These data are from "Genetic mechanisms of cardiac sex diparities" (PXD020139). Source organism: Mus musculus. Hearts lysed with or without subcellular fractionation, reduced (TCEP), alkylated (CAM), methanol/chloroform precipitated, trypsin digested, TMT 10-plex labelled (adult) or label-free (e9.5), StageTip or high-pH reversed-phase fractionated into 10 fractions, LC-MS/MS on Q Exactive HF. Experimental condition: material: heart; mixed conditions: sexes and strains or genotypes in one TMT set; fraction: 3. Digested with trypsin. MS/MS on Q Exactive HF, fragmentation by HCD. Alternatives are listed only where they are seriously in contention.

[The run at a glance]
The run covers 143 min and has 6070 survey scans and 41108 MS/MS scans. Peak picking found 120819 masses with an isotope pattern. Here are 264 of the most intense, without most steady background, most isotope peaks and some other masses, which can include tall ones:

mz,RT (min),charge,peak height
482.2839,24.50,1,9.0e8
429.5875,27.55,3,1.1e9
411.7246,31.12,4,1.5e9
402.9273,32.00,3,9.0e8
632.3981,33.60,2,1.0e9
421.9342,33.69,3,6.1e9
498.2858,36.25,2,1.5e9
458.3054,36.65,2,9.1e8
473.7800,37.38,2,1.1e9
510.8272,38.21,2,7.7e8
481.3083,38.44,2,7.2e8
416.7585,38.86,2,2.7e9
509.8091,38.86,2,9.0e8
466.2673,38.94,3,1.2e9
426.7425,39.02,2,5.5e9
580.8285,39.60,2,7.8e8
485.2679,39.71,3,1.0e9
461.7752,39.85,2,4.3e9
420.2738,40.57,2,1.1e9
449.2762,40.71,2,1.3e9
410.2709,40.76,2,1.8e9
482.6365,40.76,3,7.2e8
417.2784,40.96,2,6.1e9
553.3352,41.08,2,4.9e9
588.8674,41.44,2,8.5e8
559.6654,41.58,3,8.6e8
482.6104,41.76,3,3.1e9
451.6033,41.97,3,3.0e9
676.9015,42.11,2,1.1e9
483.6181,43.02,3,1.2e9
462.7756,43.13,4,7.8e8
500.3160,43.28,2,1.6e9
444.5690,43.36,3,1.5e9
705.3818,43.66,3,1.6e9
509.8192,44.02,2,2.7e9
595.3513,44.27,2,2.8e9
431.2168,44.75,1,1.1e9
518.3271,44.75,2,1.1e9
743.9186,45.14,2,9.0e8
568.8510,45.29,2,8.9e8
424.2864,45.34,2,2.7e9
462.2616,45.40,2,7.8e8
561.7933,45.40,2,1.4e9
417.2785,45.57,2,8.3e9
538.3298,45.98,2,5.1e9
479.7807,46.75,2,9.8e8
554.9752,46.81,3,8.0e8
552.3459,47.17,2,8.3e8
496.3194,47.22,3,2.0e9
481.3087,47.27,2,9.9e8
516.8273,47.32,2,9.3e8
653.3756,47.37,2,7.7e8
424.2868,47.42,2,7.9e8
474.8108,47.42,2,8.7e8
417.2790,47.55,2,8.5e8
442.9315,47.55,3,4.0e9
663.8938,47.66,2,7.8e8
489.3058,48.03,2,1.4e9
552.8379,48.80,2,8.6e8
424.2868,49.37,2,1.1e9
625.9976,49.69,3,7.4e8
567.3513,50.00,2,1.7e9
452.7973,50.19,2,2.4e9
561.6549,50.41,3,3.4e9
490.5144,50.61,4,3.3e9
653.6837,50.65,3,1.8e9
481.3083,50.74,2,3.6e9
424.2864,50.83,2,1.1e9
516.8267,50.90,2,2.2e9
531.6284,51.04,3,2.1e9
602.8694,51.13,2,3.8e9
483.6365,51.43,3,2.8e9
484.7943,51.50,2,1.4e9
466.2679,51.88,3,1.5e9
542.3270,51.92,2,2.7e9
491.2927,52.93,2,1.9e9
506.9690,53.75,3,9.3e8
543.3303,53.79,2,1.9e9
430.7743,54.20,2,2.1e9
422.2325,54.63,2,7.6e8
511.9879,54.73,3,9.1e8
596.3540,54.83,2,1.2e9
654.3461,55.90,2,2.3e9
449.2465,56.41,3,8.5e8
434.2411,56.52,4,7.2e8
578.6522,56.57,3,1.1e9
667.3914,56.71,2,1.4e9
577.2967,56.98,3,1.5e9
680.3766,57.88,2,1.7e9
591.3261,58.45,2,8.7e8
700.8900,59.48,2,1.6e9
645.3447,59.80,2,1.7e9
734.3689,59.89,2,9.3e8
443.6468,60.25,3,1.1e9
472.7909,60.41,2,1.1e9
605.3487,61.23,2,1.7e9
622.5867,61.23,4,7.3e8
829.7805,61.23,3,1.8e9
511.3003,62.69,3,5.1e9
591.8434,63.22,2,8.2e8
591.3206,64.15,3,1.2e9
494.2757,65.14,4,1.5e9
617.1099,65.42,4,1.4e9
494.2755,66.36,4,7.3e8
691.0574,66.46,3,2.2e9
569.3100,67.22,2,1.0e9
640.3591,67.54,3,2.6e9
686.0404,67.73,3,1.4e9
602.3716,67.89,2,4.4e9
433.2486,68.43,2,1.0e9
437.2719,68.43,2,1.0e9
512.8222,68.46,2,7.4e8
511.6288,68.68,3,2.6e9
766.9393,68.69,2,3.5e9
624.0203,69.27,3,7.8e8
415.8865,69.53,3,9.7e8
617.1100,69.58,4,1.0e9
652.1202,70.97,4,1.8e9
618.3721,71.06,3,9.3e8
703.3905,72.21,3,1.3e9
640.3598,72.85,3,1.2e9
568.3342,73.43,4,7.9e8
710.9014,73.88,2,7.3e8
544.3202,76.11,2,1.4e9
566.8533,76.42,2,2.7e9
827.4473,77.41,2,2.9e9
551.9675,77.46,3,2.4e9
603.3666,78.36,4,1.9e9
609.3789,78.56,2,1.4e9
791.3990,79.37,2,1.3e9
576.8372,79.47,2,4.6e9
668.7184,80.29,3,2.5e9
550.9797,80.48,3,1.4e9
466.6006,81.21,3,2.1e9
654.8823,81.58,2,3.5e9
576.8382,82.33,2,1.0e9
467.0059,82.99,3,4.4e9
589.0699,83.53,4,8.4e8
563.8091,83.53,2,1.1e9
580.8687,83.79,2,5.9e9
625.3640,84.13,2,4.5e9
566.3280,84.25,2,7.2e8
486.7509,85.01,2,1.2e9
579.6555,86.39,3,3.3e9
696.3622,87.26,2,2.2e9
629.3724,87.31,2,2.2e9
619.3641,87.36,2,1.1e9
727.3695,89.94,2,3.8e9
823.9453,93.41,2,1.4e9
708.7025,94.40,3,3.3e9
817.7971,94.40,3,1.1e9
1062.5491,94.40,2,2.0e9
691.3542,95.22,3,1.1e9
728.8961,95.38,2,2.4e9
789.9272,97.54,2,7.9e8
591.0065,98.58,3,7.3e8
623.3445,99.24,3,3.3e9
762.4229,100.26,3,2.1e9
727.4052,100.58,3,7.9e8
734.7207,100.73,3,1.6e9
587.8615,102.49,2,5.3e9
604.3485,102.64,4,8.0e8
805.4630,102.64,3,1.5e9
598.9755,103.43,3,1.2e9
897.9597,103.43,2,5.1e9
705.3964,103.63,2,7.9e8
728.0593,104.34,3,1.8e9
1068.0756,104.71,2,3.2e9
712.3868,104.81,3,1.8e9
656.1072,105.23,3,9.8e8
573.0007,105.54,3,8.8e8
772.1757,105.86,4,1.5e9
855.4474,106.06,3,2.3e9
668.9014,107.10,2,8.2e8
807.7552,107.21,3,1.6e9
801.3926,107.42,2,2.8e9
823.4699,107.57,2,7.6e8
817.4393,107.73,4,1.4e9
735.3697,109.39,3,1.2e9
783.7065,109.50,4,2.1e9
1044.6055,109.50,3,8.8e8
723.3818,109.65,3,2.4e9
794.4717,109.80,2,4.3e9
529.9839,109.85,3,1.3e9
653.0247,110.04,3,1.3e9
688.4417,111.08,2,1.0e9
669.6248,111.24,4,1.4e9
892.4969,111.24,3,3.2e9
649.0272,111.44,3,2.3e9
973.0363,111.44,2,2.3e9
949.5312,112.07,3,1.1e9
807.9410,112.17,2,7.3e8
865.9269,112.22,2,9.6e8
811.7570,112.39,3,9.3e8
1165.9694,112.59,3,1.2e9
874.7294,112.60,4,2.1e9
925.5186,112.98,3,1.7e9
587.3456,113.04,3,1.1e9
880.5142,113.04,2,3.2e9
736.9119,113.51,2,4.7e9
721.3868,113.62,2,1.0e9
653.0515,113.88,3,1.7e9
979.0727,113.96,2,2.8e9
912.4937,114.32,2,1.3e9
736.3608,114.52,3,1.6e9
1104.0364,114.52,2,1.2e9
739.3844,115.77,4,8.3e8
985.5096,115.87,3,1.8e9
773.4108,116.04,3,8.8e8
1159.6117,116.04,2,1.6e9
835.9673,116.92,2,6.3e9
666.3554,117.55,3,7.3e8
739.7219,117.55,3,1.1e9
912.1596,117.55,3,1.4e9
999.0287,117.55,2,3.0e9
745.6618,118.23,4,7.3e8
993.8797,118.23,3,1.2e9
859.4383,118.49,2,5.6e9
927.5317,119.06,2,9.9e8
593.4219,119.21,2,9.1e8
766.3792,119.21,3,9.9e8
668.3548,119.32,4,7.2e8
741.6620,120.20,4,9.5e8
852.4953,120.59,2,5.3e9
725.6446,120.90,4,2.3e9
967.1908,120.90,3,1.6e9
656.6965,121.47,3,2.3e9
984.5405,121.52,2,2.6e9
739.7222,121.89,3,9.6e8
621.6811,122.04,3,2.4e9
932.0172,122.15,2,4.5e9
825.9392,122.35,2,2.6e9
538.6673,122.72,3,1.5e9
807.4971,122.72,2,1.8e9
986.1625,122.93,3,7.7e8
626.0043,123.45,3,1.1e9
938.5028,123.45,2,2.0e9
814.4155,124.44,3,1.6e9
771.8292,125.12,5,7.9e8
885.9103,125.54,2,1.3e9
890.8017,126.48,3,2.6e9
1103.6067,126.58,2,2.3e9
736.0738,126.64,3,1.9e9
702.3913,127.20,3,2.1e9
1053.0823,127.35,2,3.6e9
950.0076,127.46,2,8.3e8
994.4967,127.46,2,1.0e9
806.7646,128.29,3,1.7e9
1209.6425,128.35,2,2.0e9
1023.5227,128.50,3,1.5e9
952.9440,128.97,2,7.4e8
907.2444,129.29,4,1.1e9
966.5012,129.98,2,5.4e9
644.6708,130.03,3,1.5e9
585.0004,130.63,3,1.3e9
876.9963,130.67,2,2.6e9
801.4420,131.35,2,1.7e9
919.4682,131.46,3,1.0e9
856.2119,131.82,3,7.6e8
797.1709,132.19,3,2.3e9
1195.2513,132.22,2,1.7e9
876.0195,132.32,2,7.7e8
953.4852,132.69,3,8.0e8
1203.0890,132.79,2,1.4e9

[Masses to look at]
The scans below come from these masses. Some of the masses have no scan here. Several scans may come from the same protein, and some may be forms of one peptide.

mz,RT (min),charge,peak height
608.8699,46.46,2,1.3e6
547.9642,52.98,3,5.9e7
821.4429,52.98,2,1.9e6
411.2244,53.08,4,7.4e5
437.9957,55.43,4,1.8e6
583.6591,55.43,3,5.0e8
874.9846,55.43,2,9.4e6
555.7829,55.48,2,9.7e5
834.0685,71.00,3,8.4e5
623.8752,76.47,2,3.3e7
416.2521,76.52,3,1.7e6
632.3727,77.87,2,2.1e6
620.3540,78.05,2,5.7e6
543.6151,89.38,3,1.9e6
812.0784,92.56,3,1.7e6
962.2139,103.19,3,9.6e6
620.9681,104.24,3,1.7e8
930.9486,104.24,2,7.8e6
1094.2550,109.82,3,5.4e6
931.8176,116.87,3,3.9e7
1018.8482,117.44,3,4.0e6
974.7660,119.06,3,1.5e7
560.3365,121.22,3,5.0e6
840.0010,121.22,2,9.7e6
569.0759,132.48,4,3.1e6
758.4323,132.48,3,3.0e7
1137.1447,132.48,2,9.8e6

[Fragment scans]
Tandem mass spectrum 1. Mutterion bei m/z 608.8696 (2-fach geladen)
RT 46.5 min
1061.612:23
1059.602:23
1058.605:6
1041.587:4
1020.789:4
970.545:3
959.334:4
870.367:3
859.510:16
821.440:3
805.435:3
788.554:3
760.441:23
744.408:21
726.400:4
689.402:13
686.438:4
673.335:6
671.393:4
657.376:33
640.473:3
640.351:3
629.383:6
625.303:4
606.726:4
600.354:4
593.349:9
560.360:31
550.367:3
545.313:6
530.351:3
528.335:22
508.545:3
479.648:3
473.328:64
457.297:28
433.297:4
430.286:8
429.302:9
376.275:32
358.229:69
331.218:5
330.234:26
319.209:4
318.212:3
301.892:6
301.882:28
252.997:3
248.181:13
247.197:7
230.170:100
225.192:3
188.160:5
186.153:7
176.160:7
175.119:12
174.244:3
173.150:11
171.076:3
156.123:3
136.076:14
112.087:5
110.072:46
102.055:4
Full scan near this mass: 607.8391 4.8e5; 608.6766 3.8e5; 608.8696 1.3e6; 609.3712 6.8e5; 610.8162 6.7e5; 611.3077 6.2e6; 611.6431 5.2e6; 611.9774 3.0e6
Call: (tmt)-QVAESPK(tmt)
How sure: 0.99
Interpreted peaks:
  376.28 y1+
  473.33 y2+
  560.36 y3+
  689.40 y4+
  760.44 y5+
  859.51 y6+
  358.23 b1+
  457.30 b2+
  528.34 b3+
  657.38 b4+
  744.41 b5+
  671.39 y4-H2O+
  640.35 b4-NH3+
  726.40 b5-H2O+
  330.23 a1+
  429.30 a2+
  629.38 a4+
  600.35 precursor-NH3++
  102.06 imm(E)
  230.17 whole tag

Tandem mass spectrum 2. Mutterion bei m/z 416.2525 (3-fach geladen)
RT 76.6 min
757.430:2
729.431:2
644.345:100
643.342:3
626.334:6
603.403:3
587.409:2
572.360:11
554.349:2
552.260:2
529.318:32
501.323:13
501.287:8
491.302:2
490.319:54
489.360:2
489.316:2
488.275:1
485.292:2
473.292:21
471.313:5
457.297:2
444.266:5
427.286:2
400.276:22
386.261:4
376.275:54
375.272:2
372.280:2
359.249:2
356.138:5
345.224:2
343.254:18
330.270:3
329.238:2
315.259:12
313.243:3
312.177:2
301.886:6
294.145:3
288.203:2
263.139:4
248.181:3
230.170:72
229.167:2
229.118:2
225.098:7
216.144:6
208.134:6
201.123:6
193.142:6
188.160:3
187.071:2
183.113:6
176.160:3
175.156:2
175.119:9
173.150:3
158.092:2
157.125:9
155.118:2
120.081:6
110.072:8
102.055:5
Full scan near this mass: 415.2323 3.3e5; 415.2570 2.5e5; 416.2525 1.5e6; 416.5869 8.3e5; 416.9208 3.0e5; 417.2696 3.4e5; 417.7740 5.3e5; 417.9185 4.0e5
Call: (tmt)-LGEDLNK(tmt)
How sure: 0.85
Interpreted peaks:
  376.28 y1+
  490.32 y2+
  603.40 y3+
  343.25 b1+
  400.28 b2+
  529.32 b3+
  644.35 b4+
  757.43 b5+
  359.25 y1-NH3+
  473.29 y2-NH3+
  626.33 b4-H2O+
  315.26 a1+
  372.28 a2+
  501.32 a3+
  729.43 a5+
  187.07 internal GE
  201.12 internal DL-CO
  229.12 internal DL
  102.06 imm(E)
  230.17 whole tag

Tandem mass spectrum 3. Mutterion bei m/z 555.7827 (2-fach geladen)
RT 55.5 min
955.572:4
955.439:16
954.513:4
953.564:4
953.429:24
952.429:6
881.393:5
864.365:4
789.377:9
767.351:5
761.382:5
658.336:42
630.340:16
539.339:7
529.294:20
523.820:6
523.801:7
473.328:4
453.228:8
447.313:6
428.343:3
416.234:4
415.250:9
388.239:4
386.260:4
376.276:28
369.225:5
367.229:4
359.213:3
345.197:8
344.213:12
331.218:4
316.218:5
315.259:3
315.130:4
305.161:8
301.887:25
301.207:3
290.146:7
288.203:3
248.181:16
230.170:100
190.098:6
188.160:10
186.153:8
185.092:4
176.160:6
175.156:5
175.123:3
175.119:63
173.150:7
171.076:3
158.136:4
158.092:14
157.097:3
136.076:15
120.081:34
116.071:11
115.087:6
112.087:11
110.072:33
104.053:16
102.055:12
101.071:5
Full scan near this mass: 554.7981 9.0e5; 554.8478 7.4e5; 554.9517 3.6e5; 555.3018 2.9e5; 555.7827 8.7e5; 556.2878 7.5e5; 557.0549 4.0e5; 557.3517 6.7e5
Call: (tmt)-NANEMFR
How sure: 0.99
Interpreted peaks:
  175.12 y1+
  453.23 y3+
  767.35 y6+
  344.21 b1+
  415.25 b2+
  529.29 b3+
  658.34 b4+
  789.38 b5+
  158.09 y1-NH3+
  305.16 y2-NH3+
  316.22 a1+
  630.34 a4+
  761.38 a5+
  315.13 internal ANE
  102.06 imm(E)
  104.05 imm(M)
  112.09 imm(R-NH3)
  120.08 imm(F)
  230.17 whole tag

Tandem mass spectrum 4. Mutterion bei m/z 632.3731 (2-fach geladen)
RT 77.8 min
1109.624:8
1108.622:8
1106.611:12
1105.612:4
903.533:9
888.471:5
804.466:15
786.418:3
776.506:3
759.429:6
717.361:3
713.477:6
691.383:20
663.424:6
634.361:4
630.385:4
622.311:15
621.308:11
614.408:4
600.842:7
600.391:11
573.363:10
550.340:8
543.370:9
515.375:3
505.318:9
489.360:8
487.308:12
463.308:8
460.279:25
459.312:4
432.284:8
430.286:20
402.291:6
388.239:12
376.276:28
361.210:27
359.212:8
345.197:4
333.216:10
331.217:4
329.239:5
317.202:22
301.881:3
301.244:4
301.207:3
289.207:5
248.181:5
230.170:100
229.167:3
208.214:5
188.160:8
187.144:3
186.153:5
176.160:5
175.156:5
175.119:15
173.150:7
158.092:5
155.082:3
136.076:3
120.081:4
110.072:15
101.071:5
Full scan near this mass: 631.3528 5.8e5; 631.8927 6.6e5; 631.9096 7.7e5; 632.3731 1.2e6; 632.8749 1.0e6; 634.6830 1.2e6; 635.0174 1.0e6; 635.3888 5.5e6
Call: (tmt)-MVIGEEK(tmt)
How sure: 0.99
Interpreted peaks:
  376.28 y1+
  505.32 y2+
  634.36 y3+
  691.38 y4+
  804.47 y5+
  903.53 y6+
  361.21 b1+
  460.28 b2+
  573.36 b3+
  630.39 b4+
  759.43 b5+
  888.47 b6+
  487.31 y2-H2O+
  333.22 a1+
  432.28 a2+
  230.17 whole tag

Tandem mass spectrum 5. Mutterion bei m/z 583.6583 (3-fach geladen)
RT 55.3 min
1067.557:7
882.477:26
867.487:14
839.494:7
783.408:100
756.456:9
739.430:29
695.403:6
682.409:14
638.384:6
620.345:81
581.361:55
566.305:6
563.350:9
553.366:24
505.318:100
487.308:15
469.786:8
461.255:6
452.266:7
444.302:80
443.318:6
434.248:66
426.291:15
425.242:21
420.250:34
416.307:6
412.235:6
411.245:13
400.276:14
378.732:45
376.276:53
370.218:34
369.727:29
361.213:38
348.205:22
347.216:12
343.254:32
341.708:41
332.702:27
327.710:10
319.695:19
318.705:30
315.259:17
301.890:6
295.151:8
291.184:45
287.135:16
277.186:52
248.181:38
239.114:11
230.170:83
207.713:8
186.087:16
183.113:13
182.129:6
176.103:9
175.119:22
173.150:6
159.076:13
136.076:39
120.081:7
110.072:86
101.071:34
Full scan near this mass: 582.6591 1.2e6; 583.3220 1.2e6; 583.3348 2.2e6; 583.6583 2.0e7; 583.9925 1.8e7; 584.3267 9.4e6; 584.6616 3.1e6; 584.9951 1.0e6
Call: (tmt)-ITHTGQVYDEK(tmt)
How sure: 0.99
Interpreted peaks:
  376.28 y1+
  505.32 y2+
  620.35 y3+
  783.41 y4+
  882.48 y5+
  1067.56 y7+
  343.25 b1+
  444.30 b2+
  581.36 b3+
  291.18 b3++
  682.41 b4+
  341.71 b4++
  739.43 b5+
  370.22 b5++
  867.49 b6+
  434.25 b6++
  487.31 y2-H2O+
  426.29 b2-H2O+
  563.35 b3-H2O+
  332.70 b4-H2O++
  361.21 b5-H2O++
  425.24 b6-H2O++
  315.26 a1+
  416.31 a2+
  553.37 a3+
  839.49 a6+
  159.08 internal TG
  186.09 internal GQ
  239.11 internal TH
  287.14 internal TGQ
  101.07 imm(Q)
  110.07 imm(H)
  136.08 imm(Y)
  230.17 whole tag

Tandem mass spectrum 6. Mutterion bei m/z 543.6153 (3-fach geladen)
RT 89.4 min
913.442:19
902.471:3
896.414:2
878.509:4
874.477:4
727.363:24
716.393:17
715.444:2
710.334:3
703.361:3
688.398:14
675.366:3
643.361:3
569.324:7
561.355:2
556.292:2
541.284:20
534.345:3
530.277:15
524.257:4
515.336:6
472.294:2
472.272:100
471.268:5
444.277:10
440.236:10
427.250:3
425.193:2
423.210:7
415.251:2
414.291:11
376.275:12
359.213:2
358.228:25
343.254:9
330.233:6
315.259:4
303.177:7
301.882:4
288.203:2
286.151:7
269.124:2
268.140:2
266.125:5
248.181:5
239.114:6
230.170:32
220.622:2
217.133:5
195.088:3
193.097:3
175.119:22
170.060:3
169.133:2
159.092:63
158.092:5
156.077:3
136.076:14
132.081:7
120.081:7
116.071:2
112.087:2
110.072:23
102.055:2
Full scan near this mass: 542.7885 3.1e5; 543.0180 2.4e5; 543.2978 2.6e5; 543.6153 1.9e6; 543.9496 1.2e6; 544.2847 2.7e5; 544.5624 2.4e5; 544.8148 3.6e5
Call: (tmt)-QNPFWWTHQR
How sure: 0.99
Interpreted peaks:
  175.12 y1+
  303.18 y2+
  440.24 y3+
  220.62 y3++
  541.28 y4+
  727.36 y5+
  913.44 y6+
  358.23 b1+
  472.27 b2+
  569.32 b3+
  716.39 b4+
  902.47 b5+
  158.09 y1-NH3+
  286.15 y2-NH3+
  423.21 y3-NH3+
  524.26 y4-NH3+
  710.33 y5-NH3+
  896.41 y6-NH3+
  330.23 a1+
  444.28 a2+
  688.40 a4+
  874.48 a5+
  239.11 internal TH
  266.13 internal HQ
  425.19 internal WTH
  110.07 imm(H)
  112.09 imm(R-NH3)
  120.08 imm(F)
  159.09 imm(W)
  230.17 whole tag

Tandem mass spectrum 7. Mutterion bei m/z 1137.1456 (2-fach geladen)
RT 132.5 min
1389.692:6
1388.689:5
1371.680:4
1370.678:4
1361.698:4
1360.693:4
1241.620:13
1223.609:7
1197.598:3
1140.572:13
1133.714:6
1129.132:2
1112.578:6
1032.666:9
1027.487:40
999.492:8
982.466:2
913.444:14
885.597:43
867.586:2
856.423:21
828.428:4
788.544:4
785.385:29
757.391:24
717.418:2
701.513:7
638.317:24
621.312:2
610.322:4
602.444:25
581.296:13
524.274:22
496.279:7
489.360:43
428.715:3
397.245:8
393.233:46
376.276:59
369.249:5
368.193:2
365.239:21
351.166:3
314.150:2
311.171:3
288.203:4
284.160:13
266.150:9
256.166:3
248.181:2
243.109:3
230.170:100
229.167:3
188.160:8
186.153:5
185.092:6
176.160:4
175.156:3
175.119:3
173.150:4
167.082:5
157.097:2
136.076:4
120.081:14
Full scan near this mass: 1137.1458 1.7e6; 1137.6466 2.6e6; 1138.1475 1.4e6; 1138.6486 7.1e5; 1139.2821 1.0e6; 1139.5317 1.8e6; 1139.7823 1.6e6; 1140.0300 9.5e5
Call: (tmt)-YMGGFAGNITFPSVILK(tmt)
How sure: 0.99
Interpreted peaks:
  376.28 y1+
  489.36 y2+
  602.44 y3+
  701.51 y4+
  788.54 y5+
  885.60 y6+
  1032.67 y7+
  1133.71 y8+
  393.23 b1+
  524.27 b2+
  581.30 b3+
  638.32 b4+
  785.39 b5+
  856.42 b6+
  913.44 b7+
  1027.49 b8+
  1140.57 b9+
  1241.62 b10+
  1388.69 b11+
  867.59 y6-H2O+
  1223.61 b10-H2O+
  1370.68 b11-H2O+
  365.24 a1+
  496.28 a2+
  610.32 a4+
  757.39 a5+
  828.43 a6+
  999.49 a8+
  1112.58 a9+
  1360.69 a11+
  157.10 internal PS-CO
  167.08 internal PS-H2O
  185.09 internal PS
  243.11 internal AGN
  266.15 internal PSV-H2O
  284.16 internal PSV
  397.25 internal PSVI
  120.08 imm(F)
  136.08 imm(Y)
  230.17 whole tag
  1361.70 a11+ iso1
  1371.68 b11-H2O+ iso1
  1389.69 b11+ iso1

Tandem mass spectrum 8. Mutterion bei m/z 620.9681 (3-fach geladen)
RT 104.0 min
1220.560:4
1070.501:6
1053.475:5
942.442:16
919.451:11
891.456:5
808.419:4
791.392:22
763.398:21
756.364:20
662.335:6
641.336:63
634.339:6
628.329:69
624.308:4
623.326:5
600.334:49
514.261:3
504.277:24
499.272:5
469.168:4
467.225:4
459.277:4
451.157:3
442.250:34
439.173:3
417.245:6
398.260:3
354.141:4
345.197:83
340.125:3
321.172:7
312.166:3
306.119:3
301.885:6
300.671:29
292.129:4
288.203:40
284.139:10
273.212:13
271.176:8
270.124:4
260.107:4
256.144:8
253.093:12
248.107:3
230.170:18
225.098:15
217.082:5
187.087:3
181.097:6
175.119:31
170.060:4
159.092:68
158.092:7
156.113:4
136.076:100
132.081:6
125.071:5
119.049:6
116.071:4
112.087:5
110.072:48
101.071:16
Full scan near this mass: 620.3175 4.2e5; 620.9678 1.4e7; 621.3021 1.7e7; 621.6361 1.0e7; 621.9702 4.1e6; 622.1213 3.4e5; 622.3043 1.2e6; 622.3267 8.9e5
Call: (tmt)-DPWYQWDHSELR
How sure: 0.99
Interpreted peaks:
  175.12 y1+
  288.20 y2+
  417.25 y3+
  504.28 y4+
  641.34 y5+
  321.17 y5++
  756.36 y6+
  942.44 y7+
  1070.50 y8+
  345.20 b1+
  442.25 b2+
  628.33 b3+
  791.39 b4+
  919.45 b5+
  1220.56 b7+
  158.09 y1-NH3+
  271.18 y2-NH3+
  623.33 y5-H2O+
  624.31 y5-NH3+
  312.17 y5-H2O++
  1053.48 y8-NH3+
  600.33 a3+
  763.40 a4+
  891.46 a5+
  217.08 internal SE
  225.10 internal HS
  253.09 internal DH
  256.14 internal PW-CO
  284.14 internal PW
  292.13 internal YQ
  340.13 internal DHS
  354.14 internal HSE
  439.17 internal WDH
  467.23 internal HSEL
  469.17 internal DHSE
  101.07 imm(Q)
  110.07 imm(H)
  112.09 imm(R-NH3)
  136.08 imm(Y)
  159.09 imm(W)
  230.17 whole tag

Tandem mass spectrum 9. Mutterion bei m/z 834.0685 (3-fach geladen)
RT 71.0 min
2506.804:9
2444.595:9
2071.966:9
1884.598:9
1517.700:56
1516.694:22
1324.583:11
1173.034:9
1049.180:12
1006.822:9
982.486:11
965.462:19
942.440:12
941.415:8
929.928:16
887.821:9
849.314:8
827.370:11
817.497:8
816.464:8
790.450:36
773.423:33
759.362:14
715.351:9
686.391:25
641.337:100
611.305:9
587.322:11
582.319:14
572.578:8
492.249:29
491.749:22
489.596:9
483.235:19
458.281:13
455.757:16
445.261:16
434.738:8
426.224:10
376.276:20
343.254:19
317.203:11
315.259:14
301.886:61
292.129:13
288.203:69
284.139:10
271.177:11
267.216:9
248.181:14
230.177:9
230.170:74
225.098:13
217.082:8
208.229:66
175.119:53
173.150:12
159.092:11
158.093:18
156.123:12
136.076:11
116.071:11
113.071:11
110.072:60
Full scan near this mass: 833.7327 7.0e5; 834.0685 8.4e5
Call: (tmt)-SQHERDPWYQWDHSELR selected as M+2
How sure: 0.99
Interpreted peaks:
  175.12 y1+
  288.20 y2+
  641.34 y5+
  942.44 y7+
  1516.69 y11+
  317.20 b1+
  445.26 b2+
  582.32 b3+
  982.49 b6+
  491.75 b6++
  158.09 y1-NH3+
  271.18 y2-NH3+
  965.46 b6-NH3+
  483.24 b6-NH3++
  110.07 imm(H)
  136.08 imm(Y)
  159.09 imm(W)
  230.17 whole tag
  492.25 b6++ iso1
  1517.70 y11+ iso1

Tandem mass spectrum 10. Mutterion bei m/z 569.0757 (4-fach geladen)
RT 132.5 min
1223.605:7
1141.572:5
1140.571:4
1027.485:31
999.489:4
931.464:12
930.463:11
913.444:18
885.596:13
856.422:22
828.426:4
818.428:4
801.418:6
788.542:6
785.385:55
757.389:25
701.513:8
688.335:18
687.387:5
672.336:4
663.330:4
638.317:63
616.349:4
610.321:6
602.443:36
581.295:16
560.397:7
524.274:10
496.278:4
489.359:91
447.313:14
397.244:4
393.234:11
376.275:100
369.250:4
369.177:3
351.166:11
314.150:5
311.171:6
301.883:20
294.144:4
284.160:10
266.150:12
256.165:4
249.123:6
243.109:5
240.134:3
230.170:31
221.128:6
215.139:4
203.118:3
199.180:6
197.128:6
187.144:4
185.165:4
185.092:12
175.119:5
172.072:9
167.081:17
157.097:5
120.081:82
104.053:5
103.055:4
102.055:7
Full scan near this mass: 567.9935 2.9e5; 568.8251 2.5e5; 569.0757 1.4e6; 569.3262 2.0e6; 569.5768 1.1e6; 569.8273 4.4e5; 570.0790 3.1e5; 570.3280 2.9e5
The same neutral mass as scan 7, in a different charge state and at about the same time. The peaks in common include that scan's b8+, b9+, y1+, y2+, y3+, y4+, y5+ and y6+.
Call: (tmt)-YMGGFAGNITFPSVILK(tmt)
How sure: 0.99
Interpreted peaks:
  376.28 y1+
  489.36 y2+
  602.44 y3+
  701.51 y4+
  788.54 y5+
  885.60 y6+
  393.23 b1+
  524.27 b2+
  581.30 b3+
  638.32 b4+
  785.39 b5+
  856.42 b6+
  913.44 b7+
  1027.49 b8+
  1140.57 b9+
  1223.61 b10-H2O+
  496.28 a2+
  610.32 a4+
  757.39 a5+
  828.43 a6+
  999.49 a8+
  157.10 internal PS-CO
  167.08 internal PS-H2O
  172.07 internal GN
  185.09 internal PS
  187.14 internal IT-CO
  197.13 internal IT-H2O
  215.14 internal IT
  221.13 internal TF-CO
  243.11 internal AGN
  249.12 internal TF
  266.15 internal PSV-H2O
  284.16 internal PSV
  397.24 internal PSVI
  104.05 imm(M)
  120.08 imm(F)
  230.17 whole tag
  1141.57 b9+ iso1

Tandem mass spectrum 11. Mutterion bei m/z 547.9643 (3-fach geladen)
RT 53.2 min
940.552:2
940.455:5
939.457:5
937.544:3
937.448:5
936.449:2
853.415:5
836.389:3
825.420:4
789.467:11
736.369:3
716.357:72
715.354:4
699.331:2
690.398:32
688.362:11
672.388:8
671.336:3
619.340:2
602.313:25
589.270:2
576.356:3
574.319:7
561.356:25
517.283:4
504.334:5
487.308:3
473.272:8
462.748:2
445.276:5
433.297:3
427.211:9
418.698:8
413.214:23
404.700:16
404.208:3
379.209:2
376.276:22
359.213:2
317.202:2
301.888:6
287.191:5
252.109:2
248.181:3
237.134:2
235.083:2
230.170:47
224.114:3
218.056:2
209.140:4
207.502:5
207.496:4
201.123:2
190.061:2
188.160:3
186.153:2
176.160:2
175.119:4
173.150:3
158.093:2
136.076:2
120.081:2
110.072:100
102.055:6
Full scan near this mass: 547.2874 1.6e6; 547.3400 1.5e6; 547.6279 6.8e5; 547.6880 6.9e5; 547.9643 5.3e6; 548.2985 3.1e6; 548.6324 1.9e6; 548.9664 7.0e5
Call: (tmt)-GWENHVEGQK(tmt)
How sure: 0.99
Interpreted peaks:
  376.28 y1+
  504.33 y2+
  561.36 y3+
  690.40 y4+
  789.47 y5+
  287.19 b1+
  473.27 b2+
  602.31 b3+
  716.36 b4+
  853.42 b5+
  427.21 b5++
  487.31 y2-NH3+
  672.39 y4-H2O+
  699.33 b4-NH3+
  836.39 b5-NH3+
  418.70 b5-NH3++
  445.28 a2+
  574.32 a3+
  688.36 a4+
  825.42 a5+
  209.14 internal HV-CO
  224.11 internal NH-CO
  237.13 internal HV
  252.11 internal NH
  102.06 imm(E)
  110.07 imm(H)
  230.17 whole tag

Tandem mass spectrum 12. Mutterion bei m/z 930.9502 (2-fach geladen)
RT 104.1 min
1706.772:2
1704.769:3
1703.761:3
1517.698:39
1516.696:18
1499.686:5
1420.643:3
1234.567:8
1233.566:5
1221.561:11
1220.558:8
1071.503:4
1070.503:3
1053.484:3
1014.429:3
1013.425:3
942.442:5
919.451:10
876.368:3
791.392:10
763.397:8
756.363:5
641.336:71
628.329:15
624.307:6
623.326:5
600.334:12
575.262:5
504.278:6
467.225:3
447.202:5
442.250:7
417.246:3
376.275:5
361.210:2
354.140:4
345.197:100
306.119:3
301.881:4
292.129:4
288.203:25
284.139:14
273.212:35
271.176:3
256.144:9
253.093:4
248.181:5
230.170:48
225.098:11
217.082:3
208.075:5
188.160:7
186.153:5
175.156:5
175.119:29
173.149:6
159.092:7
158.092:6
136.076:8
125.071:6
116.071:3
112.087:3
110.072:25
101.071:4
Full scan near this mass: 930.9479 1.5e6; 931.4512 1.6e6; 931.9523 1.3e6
The same neutral mass as scan 8, at another charge and at about the same time. The peaks in common include scan 8's y1+, y2+, y3+, y4+, y5+, y6+, y7+ and y8+.
Call: (tmt)-DPWYQWDHSELR
How sure: 0.99
Interpreted peaks:
  175.12 y1+
  288.20 y2+
  417.25 y3+
  504.28 y4+
  641.34 y5+
  756.36 y6+
  942.44 y7+
  1070.50 y8+
  1233.57 y9+
  1516.70 y11+
  345.20 b1+
  442.25 b2+
  628.33 b3+
  791.39 b4+
  919.45 b5+
  1220.56 b7+
  158.09 y1-NH3+
  271.18 y2-NH3+
  623.33 y5-H2O+
  624.31 y5-NH3+
  1053.48 y8-NH3+
  600.33 a3+
  763.40 a4+
  217.08 internal SE
  225.10 internal HS
  253.09 internal DH
  256.14 internal PW-CO
  284.14 internal PW
  292.13 internal YQ
  354.14 internal HSE
  447.20 internal PWY
  467.23 internal HSEL
  575.26 internal PWYQ
  876.37 internal PWYQWD
  101.07 imm(Q)
  110.07 imm(H)
  112.09 imm(R-NH3)
  136.08 imm(Y)
  159.09 imm(W)
  230.17 whole tag
  1071.50 y8+ iso1
  1221.56 b7+ iso1

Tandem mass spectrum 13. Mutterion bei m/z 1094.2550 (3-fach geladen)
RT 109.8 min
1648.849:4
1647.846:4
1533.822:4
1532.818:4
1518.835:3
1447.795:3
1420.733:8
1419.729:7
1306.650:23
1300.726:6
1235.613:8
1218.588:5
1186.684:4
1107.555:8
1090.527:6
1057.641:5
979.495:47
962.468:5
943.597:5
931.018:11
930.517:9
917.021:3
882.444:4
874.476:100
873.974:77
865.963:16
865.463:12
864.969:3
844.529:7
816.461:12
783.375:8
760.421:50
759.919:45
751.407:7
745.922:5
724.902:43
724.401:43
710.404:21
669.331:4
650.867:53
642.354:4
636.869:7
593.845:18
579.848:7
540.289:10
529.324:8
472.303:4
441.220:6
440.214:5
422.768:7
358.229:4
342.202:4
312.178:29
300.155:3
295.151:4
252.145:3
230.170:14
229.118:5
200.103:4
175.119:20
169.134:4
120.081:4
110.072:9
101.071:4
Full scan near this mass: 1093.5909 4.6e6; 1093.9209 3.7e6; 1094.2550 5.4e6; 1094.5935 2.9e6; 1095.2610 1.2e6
Call: (tmt)-QK(tmt)EVNENFAIDLIAQQPVNEVEHR selected as M+2
How sure: 0.99
Interpreted peaks:
  175.12 y1+
  312.18 y2+
  441.22 y3+
  540.29 y4+
  669.33 y5+
  783.38 y6+
  882.44 y7+
  979.50 y8+
  1107.56 y9+
  1235.61 y10+
  1306.65 y11+
  1419.73 y12+
  1532.82 y13+
  1647.85 y14+
  358.23 b1+
  844.53 b3+
  422.77 b3++
  943.60 b4+
  472.30 b4++
  1057.64 b5+
  529.32 b5++
  1186.68 b6+
  593.85 b6++
  1300.73 b7+
  650.87 b7++
  1447.80 b8+
  724.40 b8++
  1518.84 b9+
  759.92 b9++
  816.46 b10++
  873.97 b11++
  930.52 b12++
  295.15 y2-NH3+
  962.47 y8-NH3+
  1090.53 y9-NH3+
  1218.59 y10-NH3+
  642.35 b7-NH3++
  751.41 b9-NH3++
  864.97 b11-H2O++
  865.46 b11-NH3++
  200.10 internal AQ
  229.12 internal EV
  300.16 internal AID
  342.20 internal IDL
  440.21 internal PVNE
  101.07 imm(Q)
  110.07 imm(H)
  120.08 imm(F)
  230.17 whole tag
  724.90 b8++ iso1
  760.42 b9++ iso1
  865.96 b11-NH3++ iso1
  874.48 b11++ iso1
  931.02 b12++ iso1
  1420.73 y12+ iso1
  1533.82 y13+ iso1
  1648.85 y14+ iso1

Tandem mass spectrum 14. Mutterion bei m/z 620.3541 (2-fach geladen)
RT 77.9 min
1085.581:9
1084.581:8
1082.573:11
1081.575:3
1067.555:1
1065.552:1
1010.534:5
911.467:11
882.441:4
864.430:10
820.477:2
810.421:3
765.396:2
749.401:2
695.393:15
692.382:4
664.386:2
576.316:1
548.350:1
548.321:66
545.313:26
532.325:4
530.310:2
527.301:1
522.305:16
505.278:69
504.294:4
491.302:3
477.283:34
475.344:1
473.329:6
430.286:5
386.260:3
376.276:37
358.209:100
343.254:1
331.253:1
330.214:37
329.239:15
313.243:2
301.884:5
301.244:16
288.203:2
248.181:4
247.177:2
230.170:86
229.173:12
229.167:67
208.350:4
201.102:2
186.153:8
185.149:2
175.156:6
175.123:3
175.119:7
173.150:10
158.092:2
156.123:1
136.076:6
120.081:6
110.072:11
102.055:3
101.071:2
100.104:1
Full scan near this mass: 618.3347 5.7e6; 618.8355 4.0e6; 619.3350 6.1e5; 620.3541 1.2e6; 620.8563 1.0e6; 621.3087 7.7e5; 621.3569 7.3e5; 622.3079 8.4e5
Call: (tmt)-VTDFGDK(tmt)
How sure: 0.99
Interpreted peaks:
  376.28 y1+
  491.30 y2+
  548.32 y3+
  695.39 y4+
  810.42 y5+
  911.47 y6+
  329.24 b1+
  430.29 b2+
  545.31 b3+
  692.38 b4+
  749.40 b5+
  864.43 b6+
  530.31 y3-H2O+
  527.30 b3-H2O+
  301.24 a1+
  664.39 a4+
  120.08 imm(F)
  230.17 whole tag

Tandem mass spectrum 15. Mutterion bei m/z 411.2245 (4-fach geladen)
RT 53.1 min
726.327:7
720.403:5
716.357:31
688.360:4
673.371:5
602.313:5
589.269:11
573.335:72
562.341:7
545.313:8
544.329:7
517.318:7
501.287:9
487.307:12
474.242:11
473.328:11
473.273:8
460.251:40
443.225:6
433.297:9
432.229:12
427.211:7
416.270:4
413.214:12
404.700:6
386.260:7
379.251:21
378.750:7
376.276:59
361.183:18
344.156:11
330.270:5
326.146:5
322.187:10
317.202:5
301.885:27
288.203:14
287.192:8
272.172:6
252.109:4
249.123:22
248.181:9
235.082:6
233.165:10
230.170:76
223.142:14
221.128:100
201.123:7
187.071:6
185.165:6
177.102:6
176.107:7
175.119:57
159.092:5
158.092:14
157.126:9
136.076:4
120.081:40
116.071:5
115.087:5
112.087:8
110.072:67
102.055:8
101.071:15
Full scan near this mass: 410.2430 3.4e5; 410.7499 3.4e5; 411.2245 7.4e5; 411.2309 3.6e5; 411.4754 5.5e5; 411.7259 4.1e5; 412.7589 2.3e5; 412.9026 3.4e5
The same neutral mass as scan 11, at another charge and at about the same time. Recurring here: scan 11's b1+, b2+, b3+, b4+, b5++ and y1+.
Call: (tmt)-GWENHVEGQK(tmt)
How sure: 0.99
Interpreted peaks:
  376.28 y1+
  287.19 b1+
  473.27 b2+
  602.31 b3+
  716.36 b4+
  427.21 b5++
  487.31 y2-NH3+
  544.33 y3-NH3+
  673.37 y4-NH3+
  688.36 a4+
  101.07 imm(Q)
  102.06 imm(E)
  110.07 imm(H)
  159.09 imm(W)
  230.17 whole tag

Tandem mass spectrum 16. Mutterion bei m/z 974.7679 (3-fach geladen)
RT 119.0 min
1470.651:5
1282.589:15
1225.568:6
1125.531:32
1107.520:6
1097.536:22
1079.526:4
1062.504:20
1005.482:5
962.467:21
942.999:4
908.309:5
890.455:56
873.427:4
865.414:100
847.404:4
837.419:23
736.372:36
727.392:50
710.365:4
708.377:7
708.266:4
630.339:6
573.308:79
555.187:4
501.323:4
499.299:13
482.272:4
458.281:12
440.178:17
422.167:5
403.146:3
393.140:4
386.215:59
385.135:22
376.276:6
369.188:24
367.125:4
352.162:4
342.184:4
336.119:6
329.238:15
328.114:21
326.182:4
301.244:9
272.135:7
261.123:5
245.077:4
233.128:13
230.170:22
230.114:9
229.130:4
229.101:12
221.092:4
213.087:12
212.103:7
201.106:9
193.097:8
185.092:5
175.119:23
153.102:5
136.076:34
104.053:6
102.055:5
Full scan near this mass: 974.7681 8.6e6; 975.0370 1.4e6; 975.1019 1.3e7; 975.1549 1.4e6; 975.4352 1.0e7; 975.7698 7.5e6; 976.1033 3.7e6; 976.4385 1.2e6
Call: (tmt)-VEDYEPYPDDGMGYGDYPMLPNR
How sure: 0.99
Interpreted peaks:
  175.12 y1+
  386.22 y3+
  499.30 y4+
  630.34 y5+
  727.39 y6+
  890.46 y7+
  1005.48 y8+
  1062.50 y9+
  1225.57 y10+
  1282.59 y11+
  1470.65 y13+
  329.24 b1+
  458.28 b2+
  573.31 b3+
  736.37 b4+
  865.41 b5+
  962.47 b6+
  1125.53 b7+
  272.14 y2-NH3+
  369.19 y3-NH3+
  482.27 y4-NH3+
  710.37 y6-NH3+
  873.43 y7-NH3+
  847.40 b5-H2O+
  1107.52 b7-H2O+
  301.24 a1+
  708.38 a4+
  837.42 a5+
  1097.54 a7+
  185.09 internal PD-CO
  193.10 internal GY-CO
  201.11 internal PM-CO
  212.10 internal PN
  213.09 internal PD
  221.09 internal GY
  229.10 internal PM
  233.13 internal PY-CO
  245.08 internal ED
  261.12 internal PY
  328.11 internal PDD
  336.12 internal YGD
  342.18 internal PML
  385.14 internal PDDG
  393.14 internal GYGD
  102.06 imm(E)
  104.05 imm(M)
  136.08 imm(Y)
  230.17 whole tag

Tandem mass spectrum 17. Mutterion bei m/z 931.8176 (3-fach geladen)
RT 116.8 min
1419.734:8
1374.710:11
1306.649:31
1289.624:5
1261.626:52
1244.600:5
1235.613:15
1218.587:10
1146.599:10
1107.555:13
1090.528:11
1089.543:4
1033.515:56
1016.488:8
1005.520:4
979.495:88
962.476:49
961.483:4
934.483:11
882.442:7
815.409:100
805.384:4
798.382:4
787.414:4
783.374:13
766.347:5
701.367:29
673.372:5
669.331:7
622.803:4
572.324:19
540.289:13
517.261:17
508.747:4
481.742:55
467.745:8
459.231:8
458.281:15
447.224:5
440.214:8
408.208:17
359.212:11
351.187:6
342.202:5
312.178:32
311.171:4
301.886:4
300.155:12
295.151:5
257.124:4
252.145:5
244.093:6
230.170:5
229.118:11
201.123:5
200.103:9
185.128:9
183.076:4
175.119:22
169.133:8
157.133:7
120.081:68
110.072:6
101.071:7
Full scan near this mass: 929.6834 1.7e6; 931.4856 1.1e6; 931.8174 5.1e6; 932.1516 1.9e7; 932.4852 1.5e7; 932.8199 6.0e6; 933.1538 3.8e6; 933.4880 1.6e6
Call: (tmt)-EVNENFAIDLIAQQPVNEVEHR
How sure: 0.99
Interpreted peaks:
  175.12 y1+
  312.18 y2+
  540.29 y4+
  669.33 y5+
  783.37 y6+
  882.44 y7+
  979.50 y8+
  1107.56 y9+
  1235.61 y10+
  1306.65 y11+
  1419.73 y12+
  359.21 b1+
  458.28 b2+
  572.32 b3+
  701.37 b4+
  815.41 b5+
  962.48 b6+
  1033.52 b7+
  1146.60 b8+
  1261.63 b9+
  1374.71 b10+
  295.15 y2-NH3+
  766.35 y6-NH3+
  961.48 y8-H2O+
  481.74 y8-NH3++
  1089.54 y9-H2O+
  1090.53 y9-NH3+
  1218.59 y10-NH3+
  1289.62 y11-NH3+
  798.38 b5-NH3+
  1016.49 b7-NH3+
  1244.60 b9-NH3+
  673.37 a4+
  787.41 a5+
  934.48 a6+
  1005.52 a7+
  157.13 internal AI-CO
  185.13 internal AI
  200.10 internal AQ
  201.12 internal ID-CO
  229.12 internal ID
  244.09 internal NE
  257.12 internal QQ
  300.16 internal AID
  311.17 internal PVN
  342.20 internal IDL
  440.21 internal PVNE
  447.22 internal FAID
  101.07 imm(Q)
  110.07 imm(H)
  120.08 imm(F)
  230.17 whole tag

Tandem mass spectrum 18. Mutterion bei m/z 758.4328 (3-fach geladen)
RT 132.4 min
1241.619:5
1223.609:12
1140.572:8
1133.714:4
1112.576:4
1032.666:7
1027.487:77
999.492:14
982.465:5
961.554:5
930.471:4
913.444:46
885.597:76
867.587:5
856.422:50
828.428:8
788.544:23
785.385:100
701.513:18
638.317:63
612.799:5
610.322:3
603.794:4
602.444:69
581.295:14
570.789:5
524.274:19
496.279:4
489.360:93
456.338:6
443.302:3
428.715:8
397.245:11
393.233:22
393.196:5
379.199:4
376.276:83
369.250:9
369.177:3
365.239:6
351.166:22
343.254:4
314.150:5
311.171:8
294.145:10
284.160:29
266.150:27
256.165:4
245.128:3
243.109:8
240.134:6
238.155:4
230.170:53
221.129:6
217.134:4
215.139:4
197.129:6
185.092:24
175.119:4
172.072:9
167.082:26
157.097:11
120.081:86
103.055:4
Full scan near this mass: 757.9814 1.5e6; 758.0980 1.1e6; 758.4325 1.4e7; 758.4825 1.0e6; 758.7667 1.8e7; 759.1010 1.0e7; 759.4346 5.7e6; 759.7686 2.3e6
Same neutral mass as scan 7, in a different charge state and at about the same time. The peaks in common include that scan's y1+, y2+, y3+, y4+, y5+, y6+, y7+ and y8+.
Call: (tmt)-YMGGFAGNITFPSVILK(tmt)
How sure: 0.99
Interpreted peaks:
  376.28 y1+
  489.36 y2+
  602.44 y3+
  701.51 y4+
  788.54 y5+
  885.60 y6+
  443.30 y6++
  1032.67 y7+
  1133.71 y8+
  393.23 b1+
  524.27 b2+
  581.30 b3+
  638.32 b4+
  785.39 b5+
  856.42 b6+
  913.44 b7+
  1027.49 b8+
  1140.57 b9+
  1241.62 b10+
  867.59 y6-H2O+
  1223.61 b10-H2O+
  365.24 a1+
  496.28 a2+
  610.32 a4+
  828.43 a6+
  999.49 a8+
  1112.58 a9+
  157.10 internal PS-CO
  167.08 internal PS-H2O
  172.07 internal GN
  185.09 internal PS
  197.13 internal IT-H2O
  215.14 internal IT
  217.13 internal FP-CO
  243.11 internal AGN
  245.13 internal FP
  266.15 internal PSV-H2O
  284.16 internal PSV
  397.25 internal PSVI
  120.08 imm(F)
  230.17 whole tag

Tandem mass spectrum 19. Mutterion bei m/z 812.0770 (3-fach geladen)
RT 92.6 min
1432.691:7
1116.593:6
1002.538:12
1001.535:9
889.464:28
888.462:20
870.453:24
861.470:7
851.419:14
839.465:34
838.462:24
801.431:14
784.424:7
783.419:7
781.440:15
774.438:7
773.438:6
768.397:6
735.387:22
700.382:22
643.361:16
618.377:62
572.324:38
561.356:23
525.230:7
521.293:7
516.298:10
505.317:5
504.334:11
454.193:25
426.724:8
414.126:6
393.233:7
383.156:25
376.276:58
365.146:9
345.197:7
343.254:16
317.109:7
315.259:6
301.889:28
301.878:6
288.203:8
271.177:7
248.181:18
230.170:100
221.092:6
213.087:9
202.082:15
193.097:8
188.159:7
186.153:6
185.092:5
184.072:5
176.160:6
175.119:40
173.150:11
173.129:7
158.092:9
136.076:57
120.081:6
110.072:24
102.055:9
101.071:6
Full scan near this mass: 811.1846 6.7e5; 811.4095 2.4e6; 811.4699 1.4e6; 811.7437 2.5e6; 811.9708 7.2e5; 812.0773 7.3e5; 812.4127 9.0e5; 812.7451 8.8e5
Call: no confident match

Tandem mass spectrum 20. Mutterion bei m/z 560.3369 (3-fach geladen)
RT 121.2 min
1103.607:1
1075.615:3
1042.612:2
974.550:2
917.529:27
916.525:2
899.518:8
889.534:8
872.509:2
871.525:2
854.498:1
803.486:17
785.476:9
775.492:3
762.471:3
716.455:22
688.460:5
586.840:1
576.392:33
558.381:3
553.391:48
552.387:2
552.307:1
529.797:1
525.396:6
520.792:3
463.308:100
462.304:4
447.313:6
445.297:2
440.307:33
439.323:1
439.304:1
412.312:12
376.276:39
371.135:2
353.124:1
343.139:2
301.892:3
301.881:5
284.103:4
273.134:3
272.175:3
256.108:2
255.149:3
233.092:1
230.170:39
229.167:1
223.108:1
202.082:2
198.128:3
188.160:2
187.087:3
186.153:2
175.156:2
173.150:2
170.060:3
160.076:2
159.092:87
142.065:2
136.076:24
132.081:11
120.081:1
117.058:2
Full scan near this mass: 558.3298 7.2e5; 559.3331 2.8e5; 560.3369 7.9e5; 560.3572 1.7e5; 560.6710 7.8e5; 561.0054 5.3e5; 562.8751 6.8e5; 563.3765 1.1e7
Call: (tmt)-PILYSNWLSK(tmt)
How sure: 0.99
Interpreted peaks:
  376.28 y1+
  463.31 y2+
  576.39 y3+
  762.47 y4+
  440.31 b2+
  553.39 b3+
  716.46 b4+
  803.49 b5+
  917.53 b6+
  1103.61 b7+
  445.30 y2-H2O+
  558.38 y3-H2O+
  785.48 b5-H2O+
  899.52 b6-H2O+
  412.31 a2+
  525.40 a3+
  688.46 a4+
  775.49 a5+
  889.53 a6+
  1075.62 a7+
  202.08 internal SN
  136.08 imm(Y)
  159.09 imm(W)
  230.17 whole tag

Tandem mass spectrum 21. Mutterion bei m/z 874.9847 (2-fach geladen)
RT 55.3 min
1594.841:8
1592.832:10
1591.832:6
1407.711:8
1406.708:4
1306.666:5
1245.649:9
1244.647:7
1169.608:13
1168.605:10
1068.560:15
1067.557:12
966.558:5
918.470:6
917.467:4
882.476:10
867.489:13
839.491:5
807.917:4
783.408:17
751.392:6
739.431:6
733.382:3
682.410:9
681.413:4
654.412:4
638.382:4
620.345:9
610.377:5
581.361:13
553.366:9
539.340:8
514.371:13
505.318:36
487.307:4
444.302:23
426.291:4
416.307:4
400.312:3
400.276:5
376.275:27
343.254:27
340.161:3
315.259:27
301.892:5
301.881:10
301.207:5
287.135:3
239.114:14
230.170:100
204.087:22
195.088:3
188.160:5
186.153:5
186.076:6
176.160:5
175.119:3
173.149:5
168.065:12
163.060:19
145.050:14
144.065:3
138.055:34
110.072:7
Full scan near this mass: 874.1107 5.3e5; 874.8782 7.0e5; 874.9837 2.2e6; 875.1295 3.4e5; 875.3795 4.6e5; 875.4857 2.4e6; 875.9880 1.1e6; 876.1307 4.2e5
The same neutral mass as scan 5, in a different charge state and at about the same time. Recurring here: scan 5's b5+, b6+, y1+, y2+, y3+, y4+, y5+ and y7+.
Call: (tmt)-ITHTGQVYDEK(tmt)
How sure: 0.99
Interpreted peaks:
  376.28 y1+
  505.32 y2+
  620.35 y3+
  783.41 y4+
  882.48 y5+
  1067.56 y7+
  1168.61 y8+
  1406.71 y10+
  343.25 b1+
  444.30 b2+
  581.36 b3+
  682.41 b4+
  739.43 b5+
  867.49 b6+
  966.56 b7+
  1244.65 b9+
  487.31 y2-H2O+
  426.29 b2-H2O+
  315.26 a1+
  416.31 a2+
  553.37 a3+
  654.41 a4+
  839.49 a6+
  239.11 internal TH
  287.14 internal TGQ
  340.16 internal THT
  110.07 imm(H)
  230.17 whole tag
  1068.56 y7+ iso1
  1169.61 y8+ iso1
  1245.65 b9+ iso1

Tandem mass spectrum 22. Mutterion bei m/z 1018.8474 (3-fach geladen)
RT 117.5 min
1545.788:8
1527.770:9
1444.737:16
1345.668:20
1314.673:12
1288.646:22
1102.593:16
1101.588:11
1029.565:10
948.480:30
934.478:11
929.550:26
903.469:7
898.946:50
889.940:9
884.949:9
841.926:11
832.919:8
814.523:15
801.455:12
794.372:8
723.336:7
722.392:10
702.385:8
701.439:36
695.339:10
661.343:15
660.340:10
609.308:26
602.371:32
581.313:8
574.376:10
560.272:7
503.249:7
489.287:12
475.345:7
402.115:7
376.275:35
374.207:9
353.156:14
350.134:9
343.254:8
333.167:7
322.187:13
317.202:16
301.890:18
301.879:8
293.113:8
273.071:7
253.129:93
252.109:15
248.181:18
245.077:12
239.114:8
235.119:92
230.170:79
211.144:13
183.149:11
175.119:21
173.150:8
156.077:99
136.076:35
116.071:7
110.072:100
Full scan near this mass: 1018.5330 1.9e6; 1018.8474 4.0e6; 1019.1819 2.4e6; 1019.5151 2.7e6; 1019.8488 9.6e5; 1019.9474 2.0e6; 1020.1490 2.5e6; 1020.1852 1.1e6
Call: unknown

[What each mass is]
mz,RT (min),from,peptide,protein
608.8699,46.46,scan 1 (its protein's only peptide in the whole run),(tmt)-QVAESPK(tmt),Zhx2 (rests on one peptide)
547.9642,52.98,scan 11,(tmt)-GWENHVEGQK(tmt),Dync1h1
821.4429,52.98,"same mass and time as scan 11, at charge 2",(tmt)-GWENHVEGQK(tmt),Dync1h1
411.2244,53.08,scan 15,(tmt)-GWENHVEGQK(tmt),Dync1h1
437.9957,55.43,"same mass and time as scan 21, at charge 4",(tmt)-ITHTGQVYDEK(tmt),Ndufs6
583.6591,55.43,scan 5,(tmt)-ITHTGQVYDEK(tmt),Ndufs6
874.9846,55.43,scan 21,(tmt)-ITHTGQVYDEK(tmt),Ndufs6
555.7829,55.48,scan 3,(tmt)-NANEMFR,Dync1h1
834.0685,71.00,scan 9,(tmt)-SQHERDPWYQWDHSELR selected as M+2,Ndufb8
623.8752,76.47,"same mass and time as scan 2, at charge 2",(tmt)-LGEDLNK(tmt),Dync1h1
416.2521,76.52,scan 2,(tmt)-LGEDLNK(tmt),Dync1h1
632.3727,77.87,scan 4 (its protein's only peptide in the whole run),(tmt)-MVIGEEK(tmt),Tamm41 (rests on one peptide)
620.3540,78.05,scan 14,(tmt)-VTDFGDK(tmt),Dync1h1
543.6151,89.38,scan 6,(tmt)-QNPFWWTHQR,Prpf8
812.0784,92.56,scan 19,unassigned,-
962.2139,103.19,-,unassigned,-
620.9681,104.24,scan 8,(tmt)-DPWYQWDHSELR,Ndufb8
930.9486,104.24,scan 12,(tmt)-DPWYQWDHSELR,Ndufb8
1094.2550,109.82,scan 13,(tmt)-QK(tmt)EVNENFAIDLIAQQPVNEVEHR selected as M+2,Ndufs6
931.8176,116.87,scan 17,(tmt)-EVNENFAIDLIAQQPVNEVEHR,Ndufs6
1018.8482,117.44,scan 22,unassigned,-
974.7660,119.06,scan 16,(tmt)-VEDYEPYPDDGMGYGDYPMLPNR,Ndufb8
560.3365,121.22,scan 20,(tmt)-PILYSNWLSK(tmt),Dync1h1
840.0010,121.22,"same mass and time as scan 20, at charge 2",(tmt)-PILYSNWLSK(tmt),Dync1h1
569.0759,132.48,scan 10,(tmt)-YMGGFAGNITFPSVILK(tmt),Ndufb3
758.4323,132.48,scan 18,(tmt)-YMGGFAGNITFPSVILK(tmt),Ndufb3
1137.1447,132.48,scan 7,(tmt)-YMGGFAGNITFPSVILK(tmt),Ndufb3

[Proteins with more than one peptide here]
- Scans 2, 3, 11, 14, 15 and 20: 5 peptides of Cytoplasmic dynein 1 heavy chain 1 (Dync1h1, Q9JHU4). These scans cover residues 227-233, 575-581, 670-679, 1070-1076 and 2868-2877 of its 4644 residues.
- Scans 5, 13, 17 and 21: 3 peptides of NADH dehydrogenase [ubiquinone] iron-sulfur protein 6, mitochondrial (Ndufs6, P52503). These scans cover residues 31-41 and 52-75 of its 116 residues.
- Scans 8, 9, 12 and 16: 3 peptides of NADH dehydrogenase [ubiquinone] 1 beta subcomplex subunit 8, mitochondrial (Ndufb8, Q9D6J5). These scans cover residues 59-98 of its 186 residues.